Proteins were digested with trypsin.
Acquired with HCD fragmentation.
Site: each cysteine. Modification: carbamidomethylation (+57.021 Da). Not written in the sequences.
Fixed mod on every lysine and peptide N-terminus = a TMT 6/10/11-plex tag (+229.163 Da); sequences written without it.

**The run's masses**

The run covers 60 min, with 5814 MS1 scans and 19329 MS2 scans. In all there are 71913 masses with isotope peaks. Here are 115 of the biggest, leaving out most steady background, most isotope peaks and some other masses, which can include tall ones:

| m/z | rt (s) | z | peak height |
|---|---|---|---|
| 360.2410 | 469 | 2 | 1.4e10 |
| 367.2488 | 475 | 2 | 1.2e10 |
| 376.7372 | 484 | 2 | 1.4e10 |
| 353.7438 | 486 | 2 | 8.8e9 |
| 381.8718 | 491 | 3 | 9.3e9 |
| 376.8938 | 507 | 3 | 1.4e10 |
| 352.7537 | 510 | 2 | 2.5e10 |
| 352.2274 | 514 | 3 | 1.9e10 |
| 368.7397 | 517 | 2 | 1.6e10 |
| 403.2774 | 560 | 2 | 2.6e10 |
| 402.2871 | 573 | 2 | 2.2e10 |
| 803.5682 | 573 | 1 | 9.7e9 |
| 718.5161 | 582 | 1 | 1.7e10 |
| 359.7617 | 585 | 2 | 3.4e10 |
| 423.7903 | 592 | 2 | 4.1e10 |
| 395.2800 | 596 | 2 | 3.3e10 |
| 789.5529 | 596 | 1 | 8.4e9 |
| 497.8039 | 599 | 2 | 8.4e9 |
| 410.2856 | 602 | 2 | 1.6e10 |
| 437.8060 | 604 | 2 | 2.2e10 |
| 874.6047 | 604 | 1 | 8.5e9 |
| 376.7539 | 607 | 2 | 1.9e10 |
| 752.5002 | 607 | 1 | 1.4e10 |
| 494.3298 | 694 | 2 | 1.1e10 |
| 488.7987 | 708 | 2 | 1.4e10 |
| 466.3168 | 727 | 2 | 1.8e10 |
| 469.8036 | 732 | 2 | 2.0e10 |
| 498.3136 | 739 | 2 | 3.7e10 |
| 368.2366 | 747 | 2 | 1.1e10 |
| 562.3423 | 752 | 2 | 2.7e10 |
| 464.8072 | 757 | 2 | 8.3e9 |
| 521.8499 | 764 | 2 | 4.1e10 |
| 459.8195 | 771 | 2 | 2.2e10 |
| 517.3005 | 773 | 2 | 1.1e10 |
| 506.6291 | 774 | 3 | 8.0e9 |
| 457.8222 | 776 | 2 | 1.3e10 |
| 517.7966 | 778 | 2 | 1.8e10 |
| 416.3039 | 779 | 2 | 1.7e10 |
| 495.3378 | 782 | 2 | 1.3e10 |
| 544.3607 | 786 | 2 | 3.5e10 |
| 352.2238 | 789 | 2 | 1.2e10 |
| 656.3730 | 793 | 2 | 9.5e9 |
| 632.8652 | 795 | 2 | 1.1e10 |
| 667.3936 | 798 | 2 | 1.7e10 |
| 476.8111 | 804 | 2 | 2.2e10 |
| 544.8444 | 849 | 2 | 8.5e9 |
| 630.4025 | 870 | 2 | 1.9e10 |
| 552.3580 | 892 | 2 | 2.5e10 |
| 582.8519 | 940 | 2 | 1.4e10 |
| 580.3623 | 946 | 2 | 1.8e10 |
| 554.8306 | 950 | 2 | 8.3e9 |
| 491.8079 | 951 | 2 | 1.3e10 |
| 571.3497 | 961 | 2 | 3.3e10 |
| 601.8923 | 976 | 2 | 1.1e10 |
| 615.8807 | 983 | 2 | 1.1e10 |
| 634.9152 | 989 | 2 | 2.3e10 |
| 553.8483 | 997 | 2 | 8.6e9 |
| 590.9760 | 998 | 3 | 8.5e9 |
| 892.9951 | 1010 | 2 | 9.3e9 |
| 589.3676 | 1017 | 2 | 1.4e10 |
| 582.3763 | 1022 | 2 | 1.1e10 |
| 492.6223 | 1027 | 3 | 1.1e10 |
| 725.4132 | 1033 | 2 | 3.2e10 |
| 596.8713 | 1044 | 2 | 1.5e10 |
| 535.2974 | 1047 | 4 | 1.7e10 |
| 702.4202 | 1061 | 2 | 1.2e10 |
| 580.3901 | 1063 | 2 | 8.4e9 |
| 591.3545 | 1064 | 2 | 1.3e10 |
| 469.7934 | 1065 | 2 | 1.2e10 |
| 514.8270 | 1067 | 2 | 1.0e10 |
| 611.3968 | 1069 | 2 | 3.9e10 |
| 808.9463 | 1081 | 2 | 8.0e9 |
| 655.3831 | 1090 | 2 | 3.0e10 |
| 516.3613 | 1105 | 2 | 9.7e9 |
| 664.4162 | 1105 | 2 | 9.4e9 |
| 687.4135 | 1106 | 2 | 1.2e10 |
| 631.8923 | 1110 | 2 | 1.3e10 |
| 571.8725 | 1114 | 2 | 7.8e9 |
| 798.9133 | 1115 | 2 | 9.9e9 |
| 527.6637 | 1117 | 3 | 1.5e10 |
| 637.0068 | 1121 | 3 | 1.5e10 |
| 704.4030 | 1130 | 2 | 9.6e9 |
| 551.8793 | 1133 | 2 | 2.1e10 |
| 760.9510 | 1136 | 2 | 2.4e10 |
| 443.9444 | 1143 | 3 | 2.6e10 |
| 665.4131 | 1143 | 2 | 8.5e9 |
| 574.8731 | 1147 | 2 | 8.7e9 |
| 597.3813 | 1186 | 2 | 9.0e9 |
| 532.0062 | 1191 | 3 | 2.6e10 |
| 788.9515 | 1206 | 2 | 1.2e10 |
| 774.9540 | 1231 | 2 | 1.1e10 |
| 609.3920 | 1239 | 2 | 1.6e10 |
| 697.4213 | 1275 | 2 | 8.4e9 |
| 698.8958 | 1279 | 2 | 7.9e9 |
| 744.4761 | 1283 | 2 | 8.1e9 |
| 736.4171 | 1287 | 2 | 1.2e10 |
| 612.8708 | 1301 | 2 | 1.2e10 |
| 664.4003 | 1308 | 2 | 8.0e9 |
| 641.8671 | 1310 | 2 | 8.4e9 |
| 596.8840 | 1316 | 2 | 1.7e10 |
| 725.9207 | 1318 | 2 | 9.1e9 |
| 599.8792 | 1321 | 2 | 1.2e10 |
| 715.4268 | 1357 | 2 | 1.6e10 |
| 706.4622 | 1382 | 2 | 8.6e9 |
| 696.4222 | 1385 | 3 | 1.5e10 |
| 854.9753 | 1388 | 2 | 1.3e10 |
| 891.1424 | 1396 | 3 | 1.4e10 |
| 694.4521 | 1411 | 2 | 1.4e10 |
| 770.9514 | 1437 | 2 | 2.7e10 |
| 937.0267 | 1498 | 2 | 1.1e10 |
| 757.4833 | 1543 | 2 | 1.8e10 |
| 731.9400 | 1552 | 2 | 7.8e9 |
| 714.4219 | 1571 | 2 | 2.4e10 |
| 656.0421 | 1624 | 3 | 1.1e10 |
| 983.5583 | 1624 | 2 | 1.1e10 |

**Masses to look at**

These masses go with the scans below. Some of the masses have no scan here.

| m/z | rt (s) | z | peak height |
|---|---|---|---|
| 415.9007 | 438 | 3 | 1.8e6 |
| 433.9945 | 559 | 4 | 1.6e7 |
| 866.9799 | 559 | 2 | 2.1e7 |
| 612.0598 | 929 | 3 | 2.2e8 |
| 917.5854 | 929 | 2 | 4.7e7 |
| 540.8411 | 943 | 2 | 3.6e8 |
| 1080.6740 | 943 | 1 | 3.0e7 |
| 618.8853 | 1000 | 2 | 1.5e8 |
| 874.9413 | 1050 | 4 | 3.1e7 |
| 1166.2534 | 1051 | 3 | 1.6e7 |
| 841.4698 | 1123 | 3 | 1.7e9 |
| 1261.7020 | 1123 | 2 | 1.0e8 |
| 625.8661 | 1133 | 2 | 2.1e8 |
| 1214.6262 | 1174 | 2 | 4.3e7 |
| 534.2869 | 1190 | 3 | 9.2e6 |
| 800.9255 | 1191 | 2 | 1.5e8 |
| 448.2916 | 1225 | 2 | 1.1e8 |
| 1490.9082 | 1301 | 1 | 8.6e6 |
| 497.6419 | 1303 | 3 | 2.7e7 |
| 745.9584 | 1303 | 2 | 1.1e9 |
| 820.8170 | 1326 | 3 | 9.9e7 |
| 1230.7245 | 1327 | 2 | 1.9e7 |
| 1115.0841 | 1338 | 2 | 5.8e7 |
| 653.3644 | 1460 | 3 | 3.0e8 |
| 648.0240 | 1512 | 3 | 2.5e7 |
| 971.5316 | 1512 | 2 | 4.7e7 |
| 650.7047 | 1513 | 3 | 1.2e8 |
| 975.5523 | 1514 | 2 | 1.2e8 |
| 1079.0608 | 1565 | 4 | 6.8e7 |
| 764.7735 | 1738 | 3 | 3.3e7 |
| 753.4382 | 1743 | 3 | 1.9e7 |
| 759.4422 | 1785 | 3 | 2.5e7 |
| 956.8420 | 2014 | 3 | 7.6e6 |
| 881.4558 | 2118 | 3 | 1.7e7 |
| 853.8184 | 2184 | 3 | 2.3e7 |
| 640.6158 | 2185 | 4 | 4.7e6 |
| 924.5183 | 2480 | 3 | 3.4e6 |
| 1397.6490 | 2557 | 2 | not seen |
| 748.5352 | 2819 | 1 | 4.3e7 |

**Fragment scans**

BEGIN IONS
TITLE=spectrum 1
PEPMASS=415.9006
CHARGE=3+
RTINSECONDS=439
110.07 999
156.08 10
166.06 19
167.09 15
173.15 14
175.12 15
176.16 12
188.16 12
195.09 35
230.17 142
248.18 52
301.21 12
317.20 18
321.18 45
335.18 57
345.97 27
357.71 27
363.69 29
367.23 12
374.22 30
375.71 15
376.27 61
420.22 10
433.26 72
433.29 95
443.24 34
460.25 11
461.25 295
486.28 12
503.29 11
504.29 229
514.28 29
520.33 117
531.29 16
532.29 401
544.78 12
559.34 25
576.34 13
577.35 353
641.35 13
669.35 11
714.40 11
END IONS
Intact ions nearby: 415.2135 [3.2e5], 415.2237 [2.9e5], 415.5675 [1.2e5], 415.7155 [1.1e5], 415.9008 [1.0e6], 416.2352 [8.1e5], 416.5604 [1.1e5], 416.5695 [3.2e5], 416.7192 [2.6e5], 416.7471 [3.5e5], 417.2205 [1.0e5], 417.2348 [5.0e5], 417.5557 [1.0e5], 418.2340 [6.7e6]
Peak identities:
- y1 +K, 376.27
- y2 +G, 433.29
- y3 +S, 520.33
- y4 +G, 577.35
- y5 +H, 714.40
- y5^2+, 357.71
- b1 +S, 317.20
- b2 +G, 374.22
- b3 +S, 461.25
- b4 +A, 532.29
- b5 +H, 669.35
- b5^2+, 335.18
- b6^2+ +G, 363.69
- y4-H2O, 559.34
- b3-H2O, 443.24
- b4-H2O, 514.28
- a3, 433.26
- a4, 504.29
- a5, 641.35
- int. HG-CO, 167.09
- int. HG, 195.09
- imm H, 110.07
- tag ion, 230.17
Suggested sequence: SGSAHGSGK, very strong

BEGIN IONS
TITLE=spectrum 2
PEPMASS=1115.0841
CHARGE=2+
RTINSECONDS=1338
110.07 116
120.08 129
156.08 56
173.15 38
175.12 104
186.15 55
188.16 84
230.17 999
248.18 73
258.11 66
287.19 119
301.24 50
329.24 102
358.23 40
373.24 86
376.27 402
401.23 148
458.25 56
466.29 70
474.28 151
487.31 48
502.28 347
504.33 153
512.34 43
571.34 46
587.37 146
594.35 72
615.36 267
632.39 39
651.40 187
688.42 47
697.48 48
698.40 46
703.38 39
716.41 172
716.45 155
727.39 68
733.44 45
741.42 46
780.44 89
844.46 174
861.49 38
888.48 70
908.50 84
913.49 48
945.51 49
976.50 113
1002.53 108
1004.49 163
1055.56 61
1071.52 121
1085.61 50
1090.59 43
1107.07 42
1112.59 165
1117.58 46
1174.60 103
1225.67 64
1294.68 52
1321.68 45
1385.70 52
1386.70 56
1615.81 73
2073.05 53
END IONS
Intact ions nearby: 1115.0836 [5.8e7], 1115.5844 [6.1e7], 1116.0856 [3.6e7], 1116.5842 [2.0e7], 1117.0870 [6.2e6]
Peak identities:
- y1 +K, 376.27
- y2 +Q, 504.33
- y3 +F, 651.40
- y4 +E, 780.44
- y5 +Q, 908.50
- y6 +F, 1055.56
- y7 +G, 1112.59
- y8 +L, 1225.67
- y9 +C, 1385.70
- b1 +G, 287.19
- b2 +N, 401.23
- b3 +T, 502.28
- b4 +L, 615.36
- b5 +T, 716.41
- b6 +Q, 844.46
- b7 +C, 1004.49
- b8 +L, 1117.58
- b9 +G, 1174.60
- b10 +F, 1321.68
- y2-NH3, 487.31
- b5-H2O, 698.40
- a2, 373.24
- a3, 474.28
- a4, 587.37
- a5, 688.42
- a7, 976.50
- int. QE, 258.11
- imm F, 120.08
- tag ion, 230.17
- y9 isotope, 1386.70
Suggested sequence: GNTLTQCLGFQEFQK, very strong

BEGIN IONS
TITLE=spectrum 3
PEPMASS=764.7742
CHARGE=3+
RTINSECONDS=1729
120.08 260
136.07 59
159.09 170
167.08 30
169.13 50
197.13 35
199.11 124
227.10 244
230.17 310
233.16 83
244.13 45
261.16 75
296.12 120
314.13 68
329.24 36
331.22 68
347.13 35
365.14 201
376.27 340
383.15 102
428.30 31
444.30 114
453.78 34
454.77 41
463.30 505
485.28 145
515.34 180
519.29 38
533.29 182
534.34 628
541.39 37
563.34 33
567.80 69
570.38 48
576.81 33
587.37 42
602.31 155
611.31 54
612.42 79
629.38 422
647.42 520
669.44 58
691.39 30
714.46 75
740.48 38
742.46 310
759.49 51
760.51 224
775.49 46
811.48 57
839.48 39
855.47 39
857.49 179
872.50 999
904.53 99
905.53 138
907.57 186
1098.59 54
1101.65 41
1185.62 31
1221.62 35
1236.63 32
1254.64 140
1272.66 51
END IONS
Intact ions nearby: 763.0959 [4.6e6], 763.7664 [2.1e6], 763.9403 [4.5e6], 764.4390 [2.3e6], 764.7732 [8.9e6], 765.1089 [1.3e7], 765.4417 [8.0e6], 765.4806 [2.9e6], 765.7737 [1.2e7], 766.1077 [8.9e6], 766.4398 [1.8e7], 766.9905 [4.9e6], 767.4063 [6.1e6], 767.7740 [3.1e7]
Peak identities: no ion series assigned
Suggested sequence: no reliable match

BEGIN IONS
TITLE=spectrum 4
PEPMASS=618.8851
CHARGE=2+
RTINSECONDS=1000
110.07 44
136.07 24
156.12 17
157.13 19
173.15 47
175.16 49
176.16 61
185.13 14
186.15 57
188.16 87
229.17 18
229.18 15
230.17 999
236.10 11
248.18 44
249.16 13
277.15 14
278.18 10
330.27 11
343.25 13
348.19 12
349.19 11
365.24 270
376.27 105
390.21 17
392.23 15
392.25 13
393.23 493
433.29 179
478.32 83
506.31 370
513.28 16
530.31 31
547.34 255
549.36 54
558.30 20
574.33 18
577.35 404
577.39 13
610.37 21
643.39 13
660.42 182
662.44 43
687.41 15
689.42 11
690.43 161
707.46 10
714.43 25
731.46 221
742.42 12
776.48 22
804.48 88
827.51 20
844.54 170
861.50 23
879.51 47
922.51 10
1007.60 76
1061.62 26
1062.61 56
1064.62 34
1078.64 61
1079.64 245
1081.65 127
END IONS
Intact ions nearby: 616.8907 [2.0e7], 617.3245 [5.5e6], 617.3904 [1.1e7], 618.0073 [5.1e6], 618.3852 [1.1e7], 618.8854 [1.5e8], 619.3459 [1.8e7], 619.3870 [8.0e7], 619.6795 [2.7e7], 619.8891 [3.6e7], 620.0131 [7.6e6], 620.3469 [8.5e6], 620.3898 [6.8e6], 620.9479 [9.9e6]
Peak identities:
- y1 +K, 376.27
- y2 +G, 433.29
- y3 +N, 547.34
- y4 +L, 660.42
- y5 +A, 731.46
- y6 +L, 844.54
- b1 +Y, 393.23
- b2 +L, 506.31
- b3 +A, 577.35
- b4 +L, 690.43
- b5 +N, 804.48
- b6 +G, 861.50
- y3-NH3, 530.31
- y4-NH3, 643.39
- y5-NH3, 714.43
- y6-NH3, 827.51
- a1, 365.24
- a2, 478.32
- a3, 549.36
- a4, 662.44
- a5, 776.48
- p-NH3^2+, 610.37
- int. LA-CO, 157.13
- int. LA, 185.13
- imm Y, 136.07
- tag ion, 230.17
Suggested sequence: YLALNGK, very strong

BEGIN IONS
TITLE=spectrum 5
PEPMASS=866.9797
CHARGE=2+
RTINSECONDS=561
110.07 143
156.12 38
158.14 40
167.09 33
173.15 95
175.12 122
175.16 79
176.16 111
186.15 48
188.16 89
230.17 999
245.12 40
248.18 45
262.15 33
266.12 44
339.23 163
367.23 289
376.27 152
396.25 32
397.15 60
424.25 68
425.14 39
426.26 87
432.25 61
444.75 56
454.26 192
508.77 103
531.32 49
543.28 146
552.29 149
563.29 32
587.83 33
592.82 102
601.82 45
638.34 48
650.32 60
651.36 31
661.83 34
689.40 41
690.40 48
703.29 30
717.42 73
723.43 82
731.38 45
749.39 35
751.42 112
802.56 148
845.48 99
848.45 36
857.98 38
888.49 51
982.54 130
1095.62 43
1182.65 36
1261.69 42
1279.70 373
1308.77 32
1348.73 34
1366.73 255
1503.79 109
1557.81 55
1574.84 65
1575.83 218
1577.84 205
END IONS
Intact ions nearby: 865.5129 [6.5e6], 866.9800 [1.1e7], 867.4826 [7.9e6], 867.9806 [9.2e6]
Peak identities:
- y1 +R, 175.12
- y2 +S, 262.15
- y4 +AV, 432.25
- y5 +V, 531.32
- y7 +SV, 717.42
- y8 +Q, 845.48
- y9 +H, 982.54
- y10 +I, 1095.62
- y11 +S, 1182.65
- y12 +P, 1279.70
- y13 +S, 1366.73
- b1 +H, 367.23
- b2 +S, 454.26
- b4 +PS, 638.34
- b5 +I, 751.42
- b6 +H, 888.49
- b7^2+ +Q, 508.77
- b8^2+ +S, 552.29
- b9^2+ +V, 601.82
- b10^2+ +V, 651.36
- y2-NH3, 245.12
- y12-H2O, 1261.69
- y13-H2O, 1348.73
- b8-H2O^2+, 543.28
- b9-H2O^2+, 592.82
- a1, 339.23
- a2, 426.26
- a5, 723.43
- p-H2O^2+, 857.98
- int. HQ, 266.12
- int. PSIHQ, 563.29
- int. PSIHQS, 650.32
- imm H, 110.07
- tag ion, 230.17
Suggested sequence: HSPSIHQSVVAVSR, very strong

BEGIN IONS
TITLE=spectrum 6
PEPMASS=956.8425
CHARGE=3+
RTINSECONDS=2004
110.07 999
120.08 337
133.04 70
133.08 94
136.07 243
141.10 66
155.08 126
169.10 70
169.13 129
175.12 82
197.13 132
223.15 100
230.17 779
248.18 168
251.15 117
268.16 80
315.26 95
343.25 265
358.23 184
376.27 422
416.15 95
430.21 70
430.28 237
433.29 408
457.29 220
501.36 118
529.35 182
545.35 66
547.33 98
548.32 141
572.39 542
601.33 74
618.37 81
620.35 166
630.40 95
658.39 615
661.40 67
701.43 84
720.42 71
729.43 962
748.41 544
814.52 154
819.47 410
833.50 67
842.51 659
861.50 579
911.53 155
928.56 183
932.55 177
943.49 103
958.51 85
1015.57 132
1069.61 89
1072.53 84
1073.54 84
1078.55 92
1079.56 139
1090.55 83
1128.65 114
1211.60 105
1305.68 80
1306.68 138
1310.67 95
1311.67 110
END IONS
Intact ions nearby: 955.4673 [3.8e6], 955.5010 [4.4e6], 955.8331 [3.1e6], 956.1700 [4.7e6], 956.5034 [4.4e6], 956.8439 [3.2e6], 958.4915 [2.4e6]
Peak identities:
- y1 +K, 376.27
- y2 +G, 433.29
- y3 +D, 548.32
- y4 +I, 661.40
- y6 +AS, 819.47
- y7 +I, 932.55
- y8 +H, 1069.61
- b1 +Q, 358.23
- b2 +V, 457.29
- b3 +Y, 620.35
- b4 +Q, 748.41
- b5 +L, 861.50
- b7 +PG, 1015.57
- b8 +L, 1128.65
- a4, 720.42
- a5, 833.50
- int. LPG, 268.16
- imm H, 110.07
- imm F, 120.08
- imm C(cam), 133.04
- imm Y, 136.07
- tag ion, 230.17
Suggested sequence: QVYQLPGLFCYAQHIASIDGK isolated at M+2, strong

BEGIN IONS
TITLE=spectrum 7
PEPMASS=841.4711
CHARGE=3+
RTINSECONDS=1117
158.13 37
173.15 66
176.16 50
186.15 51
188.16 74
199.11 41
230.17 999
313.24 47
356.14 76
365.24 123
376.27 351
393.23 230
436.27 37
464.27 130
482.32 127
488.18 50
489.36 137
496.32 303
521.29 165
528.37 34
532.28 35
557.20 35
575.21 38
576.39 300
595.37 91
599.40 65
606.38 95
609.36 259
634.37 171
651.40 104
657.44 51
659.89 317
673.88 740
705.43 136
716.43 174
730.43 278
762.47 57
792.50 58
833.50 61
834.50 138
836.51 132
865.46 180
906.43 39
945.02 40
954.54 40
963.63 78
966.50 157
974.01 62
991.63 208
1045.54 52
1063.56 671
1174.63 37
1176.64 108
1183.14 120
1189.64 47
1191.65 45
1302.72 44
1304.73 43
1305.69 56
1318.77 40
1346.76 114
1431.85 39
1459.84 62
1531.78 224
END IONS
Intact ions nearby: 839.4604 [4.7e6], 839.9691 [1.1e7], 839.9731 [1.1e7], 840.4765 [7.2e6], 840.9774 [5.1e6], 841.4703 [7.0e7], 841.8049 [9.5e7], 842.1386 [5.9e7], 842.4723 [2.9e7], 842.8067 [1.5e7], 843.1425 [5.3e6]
Peak identities:
- y1 +K, 376.27
- y2 +L, 489.36
- y3 +S, 576.39
- y4 +E, 705.43
- y5 +C, 865.46
- y6 +T, 966.50
- y7 +P, 1063.56
- y7^2+, 532.28
- y8 +L, 1176.64
- y9 +E, 1305.69
- y11 +PE, 1531.78
- y12^2+ +K, 945.02
- b1 +Y, 393.23
- b2 +A, 464.27
- b3 +G, 521.29
- b4 +L, 634.37
- b5 +K, 991.63
- b5^2+, 496.32
- b7^2+ +PE, 609.36
- b8 +E, 1346.76
- b8^2+, 673.88
- b9 +L, 1459.84
- b9^2+, 730.43
- b13^2+, 974.01
- y7-H2O, 1045.54
- a1, 365.24
- a2, 436.27
- a4, 606.38
- a5, 963.63
- a8, 1318.77
- a9, 1431.85
- int. PT, 199.11
- int. PEE, 356.14
- int. PTCE, 488.18
- int. GLK, 528.37
- int. PTCES, 575.21
- int. AGLK, 599.40
- tag ion, 230.17
Suggested sequence: YAGLKPEELPTCESLK, very strong

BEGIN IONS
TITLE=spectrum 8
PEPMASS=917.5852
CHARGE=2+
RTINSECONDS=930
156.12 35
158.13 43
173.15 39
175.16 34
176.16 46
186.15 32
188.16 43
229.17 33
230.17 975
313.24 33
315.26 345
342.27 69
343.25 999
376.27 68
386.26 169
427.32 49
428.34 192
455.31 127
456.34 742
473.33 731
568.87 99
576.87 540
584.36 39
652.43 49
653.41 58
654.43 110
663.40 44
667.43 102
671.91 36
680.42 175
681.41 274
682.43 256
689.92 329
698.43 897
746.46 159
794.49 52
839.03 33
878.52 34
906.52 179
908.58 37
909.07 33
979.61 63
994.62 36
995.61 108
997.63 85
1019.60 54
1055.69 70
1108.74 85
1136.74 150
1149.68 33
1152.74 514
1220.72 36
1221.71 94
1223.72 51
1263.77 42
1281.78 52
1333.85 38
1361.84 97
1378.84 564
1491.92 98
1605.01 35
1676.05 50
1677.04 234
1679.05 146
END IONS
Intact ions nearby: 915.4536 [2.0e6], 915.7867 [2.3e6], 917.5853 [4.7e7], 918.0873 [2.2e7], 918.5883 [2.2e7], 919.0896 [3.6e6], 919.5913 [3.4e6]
Peak identities:
- y1 +K, 376.27
- y2 +P, 473.33
- y4 +PQ, 698.43
- y5 +K, 1055.69
- y6 +P, 1152.74
- y6^2+, 576.87
- y7 +E, 1281.78
- y8 +P, 1378.84
- y8^2+, 689.92
- y9 +L, 1491.92
- y9^2+, 746.46
- b1 +L, 343.25
- b2 +L, 456.34
- b4 +PE, 682.43
- b6 +PK, 1136.74
- b6^2+, 568.87
- b8 +PQ, 1361.84
- y2-H2O, 455.31
- y3-NH3, 584.36
- y4-H2O, 680.42
- y4-NH3, 681.41
- y7-H2O, 1263.77
- a1, 315.26
- a2, 428.34
- a4, 654.43
- a6, 1108.74
- a8, 1333.85
- p-H2O^2+, 908.58
- p-NH3^2+, 909.07
- int. PEPKPQ, 906.52
- tag ion, 230.17
Suggested sequence: LLPEPKPQPK, very strong

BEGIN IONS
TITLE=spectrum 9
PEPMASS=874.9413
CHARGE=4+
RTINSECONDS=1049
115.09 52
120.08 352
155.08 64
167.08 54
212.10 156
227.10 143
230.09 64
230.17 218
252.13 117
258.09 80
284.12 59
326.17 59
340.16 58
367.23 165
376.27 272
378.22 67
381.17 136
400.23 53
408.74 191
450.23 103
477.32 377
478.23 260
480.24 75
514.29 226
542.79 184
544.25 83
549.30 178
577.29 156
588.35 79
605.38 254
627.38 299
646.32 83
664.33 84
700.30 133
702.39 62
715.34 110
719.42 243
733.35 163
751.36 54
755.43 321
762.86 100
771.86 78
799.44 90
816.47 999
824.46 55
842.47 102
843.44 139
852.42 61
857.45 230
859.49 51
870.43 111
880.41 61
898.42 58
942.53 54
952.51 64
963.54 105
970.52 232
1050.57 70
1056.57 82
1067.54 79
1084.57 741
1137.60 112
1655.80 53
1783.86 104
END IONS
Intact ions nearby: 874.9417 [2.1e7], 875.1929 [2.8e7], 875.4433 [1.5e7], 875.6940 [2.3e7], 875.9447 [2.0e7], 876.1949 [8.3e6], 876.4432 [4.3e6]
Peak identities:
- y1 +K, 376.27
- y2 +T, 477.32
- y3 +Q, 605.38
- y4 +N, 719.42
- y5 +P, 816.47
- y5^2+, 408.74
- y6 +F, 963.54
- y7 +S, 1050.57
- y8 +S, 1137.60
- y14^2+, 857.45
- b1 +H, 367.23
- b2 +F, 514.29
- b3 +I, 627.38
- b4 +Q, 755.43
- b4^2+, 378.22
- b5 +S, 842.47
- b6 +Q, 970.52
- b7 +N, 1084.57
- b7^2+, 542.79
- b12^2+, 771.86
- b13 +L, 1655.80
- b14 +Q, 1783.86
- y3-NH3, 588.35
- y4-NH3, 702.39
- y5-NH3, 799.44
- y5-NH3^2+, 400.23
- b5-H2O, 824.46
- b6-H2O, 952.51
- b7-NH3, 1067.54
- b12-H2O^2+, 762.86
- a6, 942.53
- a7, 1056.57
- int. PG, 155.08
- int. NP, 212.10
- int. PE, 227.10
- int. PC-CO, 230.09
- int. PPG, 252.13
- int. PC, 258.09
- int. GPE, 284.12
- int. PEV, 326.17
- int. QNP, 340.16
- int. PGPE, 381.17
- int. PPGPE, 478.23
- int. PGPEV, 480.24
- int. PPGPEV, 577.29
- imm F, 120.08
- tag ion, 230.17
Suggested sequence: HFIQSQNPCGSGLQPPGPEVSSFPNQTK, very strong

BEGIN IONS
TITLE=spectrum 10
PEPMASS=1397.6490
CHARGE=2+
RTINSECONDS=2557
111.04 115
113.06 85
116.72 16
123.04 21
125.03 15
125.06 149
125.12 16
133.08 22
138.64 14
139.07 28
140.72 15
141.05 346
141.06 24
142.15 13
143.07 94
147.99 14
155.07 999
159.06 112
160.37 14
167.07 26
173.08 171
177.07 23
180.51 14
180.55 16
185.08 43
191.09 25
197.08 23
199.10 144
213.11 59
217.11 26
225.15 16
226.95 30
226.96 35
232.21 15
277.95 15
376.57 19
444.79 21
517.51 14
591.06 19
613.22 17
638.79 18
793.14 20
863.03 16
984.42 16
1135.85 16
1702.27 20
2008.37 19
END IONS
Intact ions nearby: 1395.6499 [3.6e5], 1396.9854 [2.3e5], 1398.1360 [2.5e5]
Peak identities: no ion series assigned
Suggested sequence: unassigned

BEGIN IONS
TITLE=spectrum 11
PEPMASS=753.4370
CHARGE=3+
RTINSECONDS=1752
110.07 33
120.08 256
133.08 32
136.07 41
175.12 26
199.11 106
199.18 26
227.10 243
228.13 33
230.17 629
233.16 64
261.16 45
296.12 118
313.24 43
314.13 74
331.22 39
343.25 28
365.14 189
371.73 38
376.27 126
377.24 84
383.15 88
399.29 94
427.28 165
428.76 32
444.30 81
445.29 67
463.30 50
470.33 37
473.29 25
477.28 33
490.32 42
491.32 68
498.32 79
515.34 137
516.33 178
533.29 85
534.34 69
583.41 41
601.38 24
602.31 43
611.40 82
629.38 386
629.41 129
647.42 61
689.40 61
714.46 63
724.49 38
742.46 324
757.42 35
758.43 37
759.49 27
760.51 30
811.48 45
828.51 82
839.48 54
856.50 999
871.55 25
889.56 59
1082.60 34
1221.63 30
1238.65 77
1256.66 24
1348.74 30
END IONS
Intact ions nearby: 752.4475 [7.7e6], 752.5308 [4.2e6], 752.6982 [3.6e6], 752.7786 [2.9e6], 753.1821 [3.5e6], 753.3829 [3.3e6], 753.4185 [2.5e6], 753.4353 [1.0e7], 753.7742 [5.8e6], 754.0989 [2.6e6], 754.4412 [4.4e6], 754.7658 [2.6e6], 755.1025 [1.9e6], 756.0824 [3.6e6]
Peak identities: no ion series assigned
Suggested sequence: unknown

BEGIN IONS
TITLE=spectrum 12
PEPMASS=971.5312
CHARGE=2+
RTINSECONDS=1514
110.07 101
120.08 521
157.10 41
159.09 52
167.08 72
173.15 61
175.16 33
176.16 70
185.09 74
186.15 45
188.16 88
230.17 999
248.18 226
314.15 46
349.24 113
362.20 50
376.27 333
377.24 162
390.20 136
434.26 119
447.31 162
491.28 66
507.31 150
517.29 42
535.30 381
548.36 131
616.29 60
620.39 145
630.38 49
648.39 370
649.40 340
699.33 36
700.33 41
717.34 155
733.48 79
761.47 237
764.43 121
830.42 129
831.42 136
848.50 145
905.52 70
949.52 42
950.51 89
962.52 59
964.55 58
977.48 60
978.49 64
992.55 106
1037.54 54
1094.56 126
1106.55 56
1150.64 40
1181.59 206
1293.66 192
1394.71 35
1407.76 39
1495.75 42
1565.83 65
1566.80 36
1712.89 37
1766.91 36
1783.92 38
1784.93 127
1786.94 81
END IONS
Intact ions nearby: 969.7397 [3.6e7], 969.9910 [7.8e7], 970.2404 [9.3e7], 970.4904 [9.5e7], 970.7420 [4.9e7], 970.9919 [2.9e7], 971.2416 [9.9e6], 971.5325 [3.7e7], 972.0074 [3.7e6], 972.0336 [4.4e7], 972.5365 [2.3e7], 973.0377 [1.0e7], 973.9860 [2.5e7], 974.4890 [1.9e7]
Peak identities:
- y1 +K, 376.27
- y2 +A, 447.31
- y3 +T, 548.36
- y4 +T, 649.40
- y5 +D, 764.43
- y6 +W, 950.51
- y7 +S, 1037.54
- y8 +G, 1094.56
- y9 +S, 1181.59
- y11 +LL, 1407.76
- y13 +GT, 1565.83
- b1 +F, 377.24
- b2 +G, 434.26
- b3 +T, 535.30
- b4 +L, 648.39
- b5 +L, 761.47
- b6 +S, 848.50
- b7 +G, 905.52
- b8 +S, 992.55
- b10 +WD, 1293.66
- b11 +T, 1394.71
- b12 +T, 1495.75
- b13 +A, 1566.80
- b3-H2O, 517.29
- b4-H2O, 630.38
- a1, 349.24
- a3, 507.31
- a4, 620.39
- a5, 733.48
- a8, 964.55
- p-H2O^2+, 962.52
- imm F, 120.08
- imm W, 159.09
- tag ion, 230.17
Suggested sequence: FGTLLSGSWDTTAK, very strong

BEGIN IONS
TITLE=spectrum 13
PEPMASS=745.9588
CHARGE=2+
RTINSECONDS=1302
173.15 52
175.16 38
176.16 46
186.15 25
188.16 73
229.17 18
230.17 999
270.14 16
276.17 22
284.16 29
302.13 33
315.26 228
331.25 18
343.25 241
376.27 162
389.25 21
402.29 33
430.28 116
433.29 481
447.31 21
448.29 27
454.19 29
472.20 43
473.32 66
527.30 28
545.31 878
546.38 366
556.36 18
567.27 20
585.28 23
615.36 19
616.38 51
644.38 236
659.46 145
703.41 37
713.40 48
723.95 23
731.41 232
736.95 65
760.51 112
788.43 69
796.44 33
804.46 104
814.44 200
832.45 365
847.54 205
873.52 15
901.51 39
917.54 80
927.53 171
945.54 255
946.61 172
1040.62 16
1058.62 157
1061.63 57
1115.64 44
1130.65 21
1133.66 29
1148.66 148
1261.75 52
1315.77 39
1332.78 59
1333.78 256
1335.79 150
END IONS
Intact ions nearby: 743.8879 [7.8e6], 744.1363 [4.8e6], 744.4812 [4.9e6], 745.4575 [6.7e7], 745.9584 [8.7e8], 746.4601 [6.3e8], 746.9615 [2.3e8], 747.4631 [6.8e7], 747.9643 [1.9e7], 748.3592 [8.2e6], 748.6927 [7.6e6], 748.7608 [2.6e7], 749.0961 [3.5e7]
Peak identities:
- y1 +K, 376.27
- y2 +G, 433.29
- y3 +I, 546.38
- y4 +I, 659.46
- y5 +T, 760.51
- y6 +S, 847.54
- y7 +V, 946.61
- y8 +D, 1061.63
- y9 +S, 1148.66
- b1 +L, 343.25
- b2 +S, 430.28
- b3 +D, 545.31
- b4 +V, 644.38
- b5 +S, 731.41
- b6 +T, 832.45
- b7 +I, 945.54
- b8 +I, 1058.62
- b9 +G, 1115.64
- y9-H2O, 1130.65
- b3-H2O, 527.30
- b5-H2O, 713.40
- b6-H2O, 814.44
- b7-H2O, 927.53
- b8-H2O, 1040.62
- a1, 315.26
- a2, 402.29
- a4, 616.38
- a5, 703.41
- a6, 804.46
- a7, 917.54
- p-H2O^2+, 736.95
- int. SDV, 302.13
- tag ion, 230.17
Suggested sequence: LSDVSTIIGK, very strong

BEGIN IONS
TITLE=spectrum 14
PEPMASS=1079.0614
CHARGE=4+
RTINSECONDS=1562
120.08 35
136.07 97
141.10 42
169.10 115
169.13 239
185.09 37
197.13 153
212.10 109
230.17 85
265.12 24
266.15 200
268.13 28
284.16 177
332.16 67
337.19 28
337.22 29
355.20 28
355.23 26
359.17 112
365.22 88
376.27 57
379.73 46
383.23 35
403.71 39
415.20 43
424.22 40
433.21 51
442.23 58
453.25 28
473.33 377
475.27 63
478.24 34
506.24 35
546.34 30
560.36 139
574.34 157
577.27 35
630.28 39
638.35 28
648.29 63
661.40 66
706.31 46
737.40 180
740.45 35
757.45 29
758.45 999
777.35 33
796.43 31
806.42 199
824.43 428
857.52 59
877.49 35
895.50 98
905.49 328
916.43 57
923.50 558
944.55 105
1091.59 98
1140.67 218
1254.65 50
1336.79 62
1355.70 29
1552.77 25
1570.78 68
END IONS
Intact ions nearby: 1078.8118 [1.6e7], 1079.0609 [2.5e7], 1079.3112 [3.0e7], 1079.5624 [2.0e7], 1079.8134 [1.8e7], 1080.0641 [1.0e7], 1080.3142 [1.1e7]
Peak identities:
- y1 +K, 376.27
- y2 +P, 473.33
- y3 +S, 560.36
- y4 +T, 661.40
- y5 +P, 758.45
- y5^2+, 379.73
- y6 +V, 857.52
- y7 +S, 944.55
- y9 +PV, 1140.67
- y11 +PV, 1336.79
- b3 +ASS, 475.27
- b4 +V, 574.34
- b5 +Y, 737.40
- b6 +S, 824.43
- b7 +V, 923.50
- b9 +PA, 1091.59
- b10 +Y, 1254.65
- b11 +T, 1355.70
- b13 +SQ, 1570.78
- y5-H2O, 740.45
- b6-H2O, 806.42
- b7-H2O, 905.49
- b13-H2O, 1552.77
- a4, 546.34
- a6, 796.43
- a7, 895.50
- int. PA-CO, 141.10
- int. PA, 169.10
- int. VP-CO, 169.13
- int. SP, 185.09
- int. VP, 197.13
- int. PN, 212.10
- int. YT, 265.12
- int. SVP-H2O, 266.15
- int. SVP, 284.16
- int. PAY, 332.16
- int. SVPA, 355.20
- int. PNF, 359.17
- int. VPVS, 383.23
- int. PAYT, 433.21
- int. PVSAS, 442.23
- int. PNFF, 506.24
- int. PNFFA, 577.27
- int. PAYTSQ, 648.29
- int. PNFFAE, 706.31
- imm F, 120.08
- imm Y, 136.07
- tag ion, 230.17
Suggested sequence: ASSVYSVPAYTSQPNFFAEATSPVSASPVPVSVPTSPK isolated at M+1, strong

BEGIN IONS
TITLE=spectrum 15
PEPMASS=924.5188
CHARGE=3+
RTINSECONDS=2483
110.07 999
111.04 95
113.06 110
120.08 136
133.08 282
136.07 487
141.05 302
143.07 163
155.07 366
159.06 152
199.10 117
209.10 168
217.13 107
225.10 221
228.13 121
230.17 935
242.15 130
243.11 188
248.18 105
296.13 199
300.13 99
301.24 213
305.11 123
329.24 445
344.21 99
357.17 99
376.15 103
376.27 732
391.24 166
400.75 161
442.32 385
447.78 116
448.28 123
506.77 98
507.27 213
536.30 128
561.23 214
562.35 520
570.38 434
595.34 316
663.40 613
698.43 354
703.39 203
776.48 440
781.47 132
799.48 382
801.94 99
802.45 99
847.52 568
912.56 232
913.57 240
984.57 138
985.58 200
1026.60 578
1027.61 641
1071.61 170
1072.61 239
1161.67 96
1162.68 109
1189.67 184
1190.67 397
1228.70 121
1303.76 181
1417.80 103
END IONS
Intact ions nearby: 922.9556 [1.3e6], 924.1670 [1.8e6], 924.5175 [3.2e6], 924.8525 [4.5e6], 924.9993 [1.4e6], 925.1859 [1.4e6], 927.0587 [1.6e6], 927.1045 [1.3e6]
Peak identities:
- y1 +K, 376.27
- y2 +W, 562.35
- y3 +T, 663.40
- y4 +L, 776.48
- y5 +A, 847.52
- y6 +H, 984.57
- y7 +S, 1071.61
- y7^2+, 536.30
- b1 +V, 329.24
- b2 +L, 442.32
- b3 +Q, 570.38
- b4 +Q, 698.43
- b5 +T, 799.48
- b6 +L, 912.56
- b7 +N, 1026.60
- b8 +Y, 1189.67
- b5-H2O, 781.47
- a1, 301.24
- a8, 1161.67
- int. HA, 209.10
- int. SH, 225.10
- int. LN, 228.13
- int. LQ, 242.15
- int. NQ, 243.11
- int. SHA, 296.13
- int. NQG, 300.13
- imm H, 110.07
- imm Y, 136.07
- tag ion, 230.17
- b6 isotope, 913.57
- b7 isotope, 1027.61
- a8 isotope, 1162.68
Suggested sequence: VLQQTLNYINQGVSHALTWK, very strong

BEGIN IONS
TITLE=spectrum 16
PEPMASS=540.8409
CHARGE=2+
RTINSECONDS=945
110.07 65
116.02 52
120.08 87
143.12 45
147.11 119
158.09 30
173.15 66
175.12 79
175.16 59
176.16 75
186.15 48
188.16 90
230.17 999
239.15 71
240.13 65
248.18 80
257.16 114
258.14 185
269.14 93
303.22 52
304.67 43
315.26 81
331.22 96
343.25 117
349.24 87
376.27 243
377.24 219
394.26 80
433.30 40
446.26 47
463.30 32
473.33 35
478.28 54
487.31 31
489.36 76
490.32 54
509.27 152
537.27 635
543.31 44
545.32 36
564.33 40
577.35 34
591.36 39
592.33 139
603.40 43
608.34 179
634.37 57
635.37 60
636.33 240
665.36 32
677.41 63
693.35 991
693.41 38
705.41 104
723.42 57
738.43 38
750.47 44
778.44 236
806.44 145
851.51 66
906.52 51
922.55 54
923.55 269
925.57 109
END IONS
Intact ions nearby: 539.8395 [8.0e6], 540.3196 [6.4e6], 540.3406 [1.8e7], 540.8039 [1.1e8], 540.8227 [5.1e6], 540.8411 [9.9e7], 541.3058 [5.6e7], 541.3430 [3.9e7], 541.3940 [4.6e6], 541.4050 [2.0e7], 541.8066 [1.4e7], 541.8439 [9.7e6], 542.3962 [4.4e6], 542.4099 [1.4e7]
Peak identities:
- y1 +R, 175.12
- y4 +FGV, 478.28
- y5 +L, 591.36
- b1 +F, 377.24
- b2 +L, 490.32
- b3 +L, 603.40
- b4 +F, 750.47
- y1-NH3, 158.09
- y2-NH3, 257.16
- a1, 349.24
- imm F, 120.08
- tag ion, 230.17
Suggested sequence: FLLFGVR, strong

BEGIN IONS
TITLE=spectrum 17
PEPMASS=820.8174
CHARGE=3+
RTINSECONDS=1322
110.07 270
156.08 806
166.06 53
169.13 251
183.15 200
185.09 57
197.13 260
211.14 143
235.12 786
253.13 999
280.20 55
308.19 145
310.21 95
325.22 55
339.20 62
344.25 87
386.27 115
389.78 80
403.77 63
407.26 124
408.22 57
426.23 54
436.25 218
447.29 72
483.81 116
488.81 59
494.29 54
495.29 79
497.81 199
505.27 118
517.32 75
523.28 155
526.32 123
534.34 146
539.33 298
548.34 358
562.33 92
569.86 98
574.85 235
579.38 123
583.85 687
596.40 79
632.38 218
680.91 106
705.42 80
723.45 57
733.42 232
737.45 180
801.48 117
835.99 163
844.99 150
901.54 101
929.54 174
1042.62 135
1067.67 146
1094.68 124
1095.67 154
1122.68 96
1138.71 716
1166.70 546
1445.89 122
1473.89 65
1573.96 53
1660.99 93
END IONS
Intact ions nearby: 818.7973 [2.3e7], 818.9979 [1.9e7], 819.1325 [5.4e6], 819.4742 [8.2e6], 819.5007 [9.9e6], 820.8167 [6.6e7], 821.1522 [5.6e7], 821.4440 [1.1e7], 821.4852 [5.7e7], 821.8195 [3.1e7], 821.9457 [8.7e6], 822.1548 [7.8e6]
Peak identities:
- y1 +H, 156.08
- y2 +P, 253.13
- y5 +PVI, 562.33
- b1 +R, 386.27
- b3 +PI, 596.40
- b5^2+ +PI, 403.77
- b6^2+ +S, 447.29
- b7^2+ +T, 497.81
- b8 +T, 1095.67
- b8^2+, 548.34
- b9 +A, 1166.70
- b9^2+, 583.85
- b10^2+ +P, 632.38
- b11^2+ +P, 680.91
- b12 +I, 1473.89
- b12^2+, 737.45
- b13^2+ +Q, 801.48
- b14^2+ +S, 844.99
- y2-H2O, 235.12
- b3-NH3, 579.38
- b7-H2O^2+, 488.81
- b8-H2O^2+, 539.33
- b9-H2O^2+, 574.85
- b14-H2O^2+, 835.99
- a8, 1067.67
- a9, 1138.71
- a12, 1445.89
- int. PV-CO, 169.13
- int. PI-CO, 183.15
- int. SP, 185.09
- int. PV, 197.13
- int. PI, 211.14
- int. PIP, 308.19
- int. LPV, 310.21
- int. PIQ, 339.20
- int. PLPV, 407.26
- int. PIQS, 426.23
- int. PPIQ, 436.25
- int. PPIQS, 523.28
- imm H, 110.07
Suggested sequence: RPIPISTTAPPIQSPLPVIPH, very strong

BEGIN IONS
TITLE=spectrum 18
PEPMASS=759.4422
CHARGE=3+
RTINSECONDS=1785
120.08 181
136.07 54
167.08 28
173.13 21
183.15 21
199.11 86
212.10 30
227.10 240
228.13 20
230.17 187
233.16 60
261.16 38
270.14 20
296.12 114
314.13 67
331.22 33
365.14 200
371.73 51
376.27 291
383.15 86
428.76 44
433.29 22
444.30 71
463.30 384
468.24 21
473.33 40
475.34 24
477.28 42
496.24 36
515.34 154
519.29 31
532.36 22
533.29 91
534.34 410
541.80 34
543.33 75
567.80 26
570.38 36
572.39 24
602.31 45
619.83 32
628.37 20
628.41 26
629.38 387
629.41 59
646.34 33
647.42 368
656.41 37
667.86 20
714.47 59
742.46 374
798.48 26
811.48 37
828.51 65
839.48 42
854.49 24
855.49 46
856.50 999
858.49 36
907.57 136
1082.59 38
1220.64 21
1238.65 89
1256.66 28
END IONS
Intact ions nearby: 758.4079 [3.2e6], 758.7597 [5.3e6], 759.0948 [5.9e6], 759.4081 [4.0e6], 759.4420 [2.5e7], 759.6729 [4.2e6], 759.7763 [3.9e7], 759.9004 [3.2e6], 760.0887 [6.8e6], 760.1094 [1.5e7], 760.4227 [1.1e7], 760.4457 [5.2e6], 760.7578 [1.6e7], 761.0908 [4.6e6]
Peak identities:
- y1 +K, 376.27
- y2 +S, 463.30
- y3 +A, 534.34
- y4 +I, 647.42
- y6 +FI, 907.57
- b1 +T, 331.22
- b2 +L, 444.30
- b3 +A, 515.34
- b4 +N, 629.38
- b5 +L, 742.46
- b6 +N, 856.50
- b8 +PE, 1082.59
- b10 +SS, 1256.66
- y4-H2O, 629.41
- b6-NH3, 839.48
- b10-H2O, 1238.65
- a5, 714.47
- a6, 828.51
- int. PE-CO, 199.11
- int. NP, 212.10
- int. PE, 227.10
- int. NL, 228.13
- int. LF-CO, 233.16
- int. LF, 261.16
- int. PES-H2O, 296.12
- int. PES, 314.13
- imm F, 120.08
- tag ion, 230.17
Suggested sequence: TLANLNPESSLFIIASK, very strong

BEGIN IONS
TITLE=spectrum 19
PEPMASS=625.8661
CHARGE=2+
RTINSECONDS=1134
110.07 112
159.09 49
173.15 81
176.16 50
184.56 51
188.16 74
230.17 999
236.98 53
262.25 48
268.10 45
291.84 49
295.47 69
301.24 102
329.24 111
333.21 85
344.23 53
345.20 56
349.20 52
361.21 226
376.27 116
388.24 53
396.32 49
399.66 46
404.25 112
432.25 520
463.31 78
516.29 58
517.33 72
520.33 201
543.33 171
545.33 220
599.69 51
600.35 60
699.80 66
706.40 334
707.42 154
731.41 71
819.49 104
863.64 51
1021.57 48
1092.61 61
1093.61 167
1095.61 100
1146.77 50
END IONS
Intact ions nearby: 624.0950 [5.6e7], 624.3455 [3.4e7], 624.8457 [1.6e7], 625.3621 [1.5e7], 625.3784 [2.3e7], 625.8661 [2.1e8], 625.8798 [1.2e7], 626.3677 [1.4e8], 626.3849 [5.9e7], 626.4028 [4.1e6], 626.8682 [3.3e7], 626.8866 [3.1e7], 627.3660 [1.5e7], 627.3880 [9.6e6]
Peak identities:
- y1 +K, 376.27
- y2 +S, 463.31
- y3 +G, 520.33
- y4 +W, 706.40
- y5 +I, 819.49
- b1 +M, 361.21
- b2 +A, 432.25
- b3 +I, 545.33
- b4 +W, 731.41
- y4-NH3^2+, 345.20
- a1, 333.21
- a2, 404.25
- a3, 517.33
- imm W, 159.09
- tag ion, 230.17
Suggested sequence: MAIWGSK, very strong

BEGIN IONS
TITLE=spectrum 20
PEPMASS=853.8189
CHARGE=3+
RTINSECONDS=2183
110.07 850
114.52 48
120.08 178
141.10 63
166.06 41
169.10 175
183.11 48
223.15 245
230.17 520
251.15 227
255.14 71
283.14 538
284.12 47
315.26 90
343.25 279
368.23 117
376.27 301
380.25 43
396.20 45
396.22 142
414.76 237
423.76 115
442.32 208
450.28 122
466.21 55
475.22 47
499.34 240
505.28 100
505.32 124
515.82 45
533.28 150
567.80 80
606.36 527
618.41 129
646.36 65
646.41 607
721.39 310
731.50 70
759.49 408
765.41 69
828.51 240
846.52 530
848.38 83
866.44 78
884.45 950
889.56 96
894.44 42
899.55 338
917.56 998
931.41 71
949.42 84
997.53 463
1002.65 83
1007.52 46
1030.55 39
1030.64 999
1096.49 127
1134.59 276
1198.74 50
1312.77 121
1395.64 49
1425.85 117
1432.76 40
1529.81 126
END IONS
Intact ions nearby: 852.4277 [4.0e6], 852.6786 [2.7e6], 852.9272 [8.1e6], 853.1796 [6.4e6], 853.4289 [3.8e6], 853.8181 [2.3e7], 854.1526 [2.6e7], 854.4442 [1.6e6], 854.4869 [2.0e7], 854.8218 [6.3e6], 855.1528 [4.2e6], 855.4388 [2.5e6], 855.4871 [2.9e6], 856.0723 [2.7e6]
Peak identities:
- y1 +K, 376.27
- y2 +E, 505.32
- y3 +T, 606.36
- y4 +D, 721.39
- y5 +Y, 884.45
- y6 +I, 997.53
- y7 +H, 1134.59
- y7^2+, 567.80
- y10 +ANI, 1432.76
- y11 +P, 1529.81
- y11^2+, 765.41
- b1 +L, 343.25
- b2 +V, 442.32
- b3 +G, 499.34
- b4 +F, 646.41
- b5 +I, 759.49
- b6 +S, 846.52
- b7 +A, 917.56
- b8 +I, 1030.64
- b10 +PA, 1198.74
- b11 +N, 1312.77
- b12 +I, 1425.85
- y5-H2O, 866.44
- b6-H2O, 828.51
- b7-H2O, 899.55
- a1, 315.26
- a4, 618.41
- a5, 731.50
- a7, 889.56
- a8, 1002.65
- int. PA-CO, 141.10
- int. PA, 169.10
- int. IH-CO, 223.15
- int. IH, 251.15
- int. PAN, 283.14
- int. IPAN, 396.22
- int. PANIH, 533.28
- int. PANIHI, 646.36
- imm H, 110.07
- imm F, 120.08
- tag ion, 230.17
Suggested sequence: LVGFISAIPANIHIYDTEK, very strong

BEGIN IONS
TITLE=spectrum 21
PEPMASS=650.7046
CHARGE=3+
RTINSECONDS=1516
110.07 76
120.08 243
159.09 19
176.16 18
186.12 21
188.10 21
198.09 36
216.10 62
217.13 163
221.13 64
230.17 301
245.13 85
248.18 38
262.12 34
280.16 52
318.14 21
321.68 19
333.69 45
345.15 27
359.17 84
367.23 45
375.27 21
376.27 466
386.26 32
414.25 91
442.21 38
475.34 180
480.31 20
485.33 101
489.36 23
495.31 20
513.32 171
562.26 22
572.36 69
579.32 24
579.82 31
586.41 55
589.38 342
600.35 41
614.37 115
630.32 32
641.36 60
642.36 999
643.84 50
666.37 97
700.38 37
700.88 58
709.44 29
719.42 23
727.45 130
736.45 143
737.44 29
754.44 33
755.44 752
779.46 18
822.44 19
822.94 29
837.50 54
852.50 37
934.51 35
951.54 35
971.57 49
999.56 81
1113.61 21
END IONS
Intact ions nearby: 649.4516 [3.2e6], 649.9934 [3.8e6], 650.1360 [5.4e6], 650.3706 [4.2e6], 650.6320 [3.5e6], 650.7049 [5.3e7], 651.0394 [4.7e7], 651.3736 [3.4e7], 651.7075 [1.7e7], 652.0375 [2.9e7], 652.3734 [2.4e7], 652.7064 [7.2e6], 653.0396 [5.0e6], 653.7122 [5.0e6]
Peak identities:
- y1 +K, 376.27
- y2 +V, 475.34
- y3 +N, 589.38
- y4 +F, 736.45
- y5 +T, 837.50
- y6 +N, 951.54
- b2 +PS, 414.25
- b3 +V, 513.32
- b4 +E, 642.36
- b5 +L, 755.44
- b6 +P, 852.50
- b7 +F, 999.56
- b8 +N, 1113.61
- y3-NH3, 572.36
- y4-NH3, 719.42
- y6-NH3, 934.51
- b3-H2O, 495.31
- b5-H2O, 737.44
- a2, 386.26
- a3, 485.33
- a4, 614.37
- a5, 727.45
- a7, 971.57
- int. NT-CO, 188.10
- int. NT-H2O, 198.09
- int. NT, 216.10
- int. PF-CO, 217.13
- int. PF, 245.13
- int. FN, 262.12
- int. PFN, 359.17
- imm F, 120.08
- tag ion, 230.17
Suggested sequence: PSVELPFNTFNVK, very strong

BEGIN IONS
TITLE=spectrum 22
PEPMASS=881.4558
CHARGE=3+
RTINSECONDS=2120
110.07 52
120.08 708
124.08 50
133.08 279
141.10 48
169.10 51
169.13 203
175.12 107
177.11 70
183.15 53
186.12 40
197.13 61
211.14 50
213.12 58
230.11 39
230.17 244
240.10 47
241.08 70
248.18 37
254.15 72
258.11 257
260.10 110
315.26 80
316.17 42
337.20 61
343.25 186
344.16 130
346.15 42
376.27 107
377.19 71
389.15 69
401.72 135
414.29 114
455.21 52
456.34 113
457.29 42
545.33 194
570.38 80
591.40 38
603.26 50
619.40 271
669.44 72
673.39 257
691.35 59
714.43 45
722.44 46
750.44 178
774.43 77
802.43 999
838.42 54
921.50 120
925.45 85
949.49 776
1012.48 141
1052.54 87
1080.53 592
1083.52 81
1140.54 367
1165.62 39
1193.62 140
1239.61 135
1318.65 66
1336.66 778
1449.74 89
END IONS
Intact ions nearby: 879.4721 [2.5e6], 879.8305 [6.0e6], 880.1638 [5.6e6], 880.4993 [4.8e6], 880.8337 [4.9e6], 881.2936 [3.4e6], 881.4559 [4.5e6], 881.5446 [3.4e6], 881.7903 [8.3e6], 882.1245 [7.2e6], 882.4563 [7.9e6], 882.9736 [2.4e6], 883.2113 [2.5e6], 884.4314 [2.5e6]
Peak identities:
- y1 +R, 175.12
- y3 +AM, 377.19
- b1 +L, 343.25
- b2 +A, 414.29
- b3 +M, 545.33
- b4 +Q, 673.39
- b5 +E, 802.43
- b6 +F, 949.49
- b7 +M, 1080.53
- b8 +I, 1193.62
- y15-NH3^2+, 838.42
- a1, 315.26
- a5, 774.43
- a6, 921.50
- a7, 1052.54
- a8, 1165.62
- int. PV-CO, 169.13
- int. LP-CO, 183.15
- int. PV, 197.13
- int. LP, 211.14
- int. QE-CO, 230.11
- int. QE-H2O, 240.10
- int. PVG, 254.15
- int. QE, 258.11
- int. MQ, 260.10
- int. MQE, 389.15
- imm F, 120.08
- tag ion, 230.17
Suggested sequence: LAMQEFMILPVGAESFRDAMR isolated at M+1, strong

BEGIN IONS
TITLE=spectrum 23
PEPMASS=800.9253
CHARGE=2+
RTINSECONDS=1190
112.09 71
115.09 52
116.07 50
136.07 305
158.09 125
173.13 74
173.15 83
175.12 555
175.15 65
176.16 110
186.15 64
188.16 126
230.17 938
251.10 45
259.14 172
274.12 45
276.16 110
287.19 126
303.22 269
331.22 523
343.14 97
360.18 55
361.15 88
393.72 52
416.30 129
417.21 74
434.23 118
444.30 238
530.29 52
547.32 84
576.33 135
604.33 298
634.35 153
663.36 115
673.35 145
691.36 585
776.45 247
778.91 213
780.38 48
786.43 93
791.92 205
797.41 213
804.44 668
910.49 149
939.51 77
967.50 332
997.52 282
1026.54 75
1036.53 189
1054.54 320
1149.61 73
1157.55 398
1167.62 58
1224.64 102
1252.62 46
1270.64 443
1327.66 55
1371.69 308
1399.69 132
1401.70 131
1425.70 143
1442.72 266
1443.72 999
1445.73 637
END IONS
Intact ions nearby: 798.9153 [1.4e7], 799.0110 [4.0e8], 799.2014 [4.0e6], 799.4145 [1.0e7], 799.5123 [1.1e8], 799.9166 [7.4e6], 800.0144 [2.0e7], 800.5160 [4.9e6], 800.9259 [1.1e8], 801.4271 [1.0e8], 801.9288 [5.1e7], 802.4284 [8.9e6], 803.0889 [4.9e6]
Peak identities:
- y1 +R, 175.12
- y2 +T, 276.16
- y4 +GT, 434.23
- y5 +L, 547.32
- y6 +S, 634.35
- y7 +Y, 797.41
- y8 +I, 910.49
- y9 +S, 997.52
- y10 +C, 1157.55
- y11 +L, 1270.64
- b1 +T, 331.22
- b2 +L, 444.30
- b3 +C, 604.33
- b4 +S, 691.36
- b5 +I, 804.44
- b6 +Y, 967.50
- b7 +S, 1054.54
- b8 +L, 1167.62
- b9 +G, 1224.64
- y1-NH3, 158.09
- y2-NH3, 259.14
- y3-NH3, 360.18
- y4-NH3, 417.21
- y5-NH3, 530.29
- y7-NH3, 780.38
- y11-H2O, 1252.62
- b4-H2O, 673.35
- b5-H2O, 786.43
- b7-H2O, 1036.53
- b8-H2O, 1149.61
- a1, 303.22
- a2, 416.30
- a3, 576.33
- a4, 663.36
- a5, 776.45
- a6, 939.51
- a7, 1026.54
- p-H2O^2+, 791.92
- int. YS, 251.10
- int. LC, 274.12
- int. LCS-H2O, 343.14
- int. LCS, 361.15
- imm R-NH3, 112.09
- imm Y, 136.07
- tag ion, 230.17
Suggested sequence: TLCSIYSLGTTR, very strong

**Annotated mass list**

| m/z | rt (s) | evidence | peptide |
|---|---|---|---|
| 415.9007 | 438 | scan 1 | SGSAHGSGK |
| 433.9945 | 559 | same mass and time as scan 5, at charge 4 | HSPSIHQSVVAVSR |
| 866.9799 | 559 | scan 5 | HSPSIHQSVVAVSR |
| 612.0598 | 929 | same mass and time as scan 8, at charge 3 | LLPEPKPQPK |
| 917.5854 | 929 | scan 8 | LLPEPKPQPK |
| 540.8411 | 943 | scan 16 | FLLFGVR |
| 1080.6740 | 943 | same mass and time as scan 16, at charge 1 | FLLFGVR |
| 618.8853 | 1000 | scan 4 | YLALNGK |
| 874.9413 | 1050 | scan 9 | HFIQSQNPCGSGLQPPGPEVSSFPNQTK |
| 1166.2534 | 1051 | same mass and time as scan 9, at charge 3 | HFIQSQNPCGSGLQPPGPEVSSFPNQTK |
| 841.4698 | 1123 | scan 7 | YAGLKPEELPTCESLK |
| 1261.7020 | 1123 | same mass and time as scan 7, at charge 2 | YAGLKPEELPTCESLK |
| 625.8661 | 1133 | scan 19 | MAIWGSK |
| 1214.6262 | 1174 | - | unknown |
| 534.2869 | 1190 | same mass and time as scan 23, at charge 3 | TLCSIYSLGTTR |
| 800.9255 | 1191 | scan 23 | TLCSIYSLGTTR |
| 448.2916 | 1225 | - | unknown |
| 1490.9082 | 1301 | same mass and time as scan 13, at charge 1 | LSDVSTIIGK |
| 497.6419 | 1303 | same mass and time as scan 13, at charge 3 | LSDVSTIIGK |
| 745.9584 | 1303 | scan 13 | LSDVSTIIGK |
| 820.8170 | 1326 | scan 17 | RPIPISTTAPPIQSPLPVIPH |
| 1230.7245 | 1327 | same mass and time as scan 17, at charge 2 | RPIPISTTAPPIQSPLPVIPH |
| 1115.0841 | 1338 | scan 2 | GNTLTQCLGFQEFQK |
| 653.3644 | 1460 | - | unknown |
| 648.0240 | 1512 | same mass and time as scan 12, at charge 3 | FGTLLSGSWDTTAK |
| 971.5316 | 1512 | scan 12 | FGTLLSGSWDTTAK |
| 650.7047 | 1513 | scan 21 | PSVELPFNTFNVK |
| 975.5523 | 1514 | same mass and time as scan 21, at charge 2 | PSVELPFNTFNVK |
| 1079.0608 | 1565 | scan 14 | ASSVYSVPAYTSQPNFFAEATSPVSASPVPVSVPTSPK isolated at M+1 |
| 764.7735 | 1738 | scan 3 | unknown |
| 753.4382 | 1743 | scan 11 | unknown |
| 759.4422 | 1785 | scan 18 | TLANLNPESSLFIIASK |
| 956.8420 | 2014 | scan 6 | QVYQLPGLFCYAQHIASIDGK isolated at M+2 |
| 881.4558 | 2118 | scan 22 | LAMQEFMILPVGAESFRDAMR isolated at M+1 |
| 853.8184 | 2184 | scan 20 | LVGFISAIPANIHIYDTEK |
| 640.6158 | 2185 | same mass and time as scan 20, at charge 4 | LVGFISAIPANIHIYDTEK |
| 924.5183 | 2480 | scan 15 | VLQQTLNYINQGVSHALTWK |
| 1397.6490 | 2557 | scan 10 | unknown |
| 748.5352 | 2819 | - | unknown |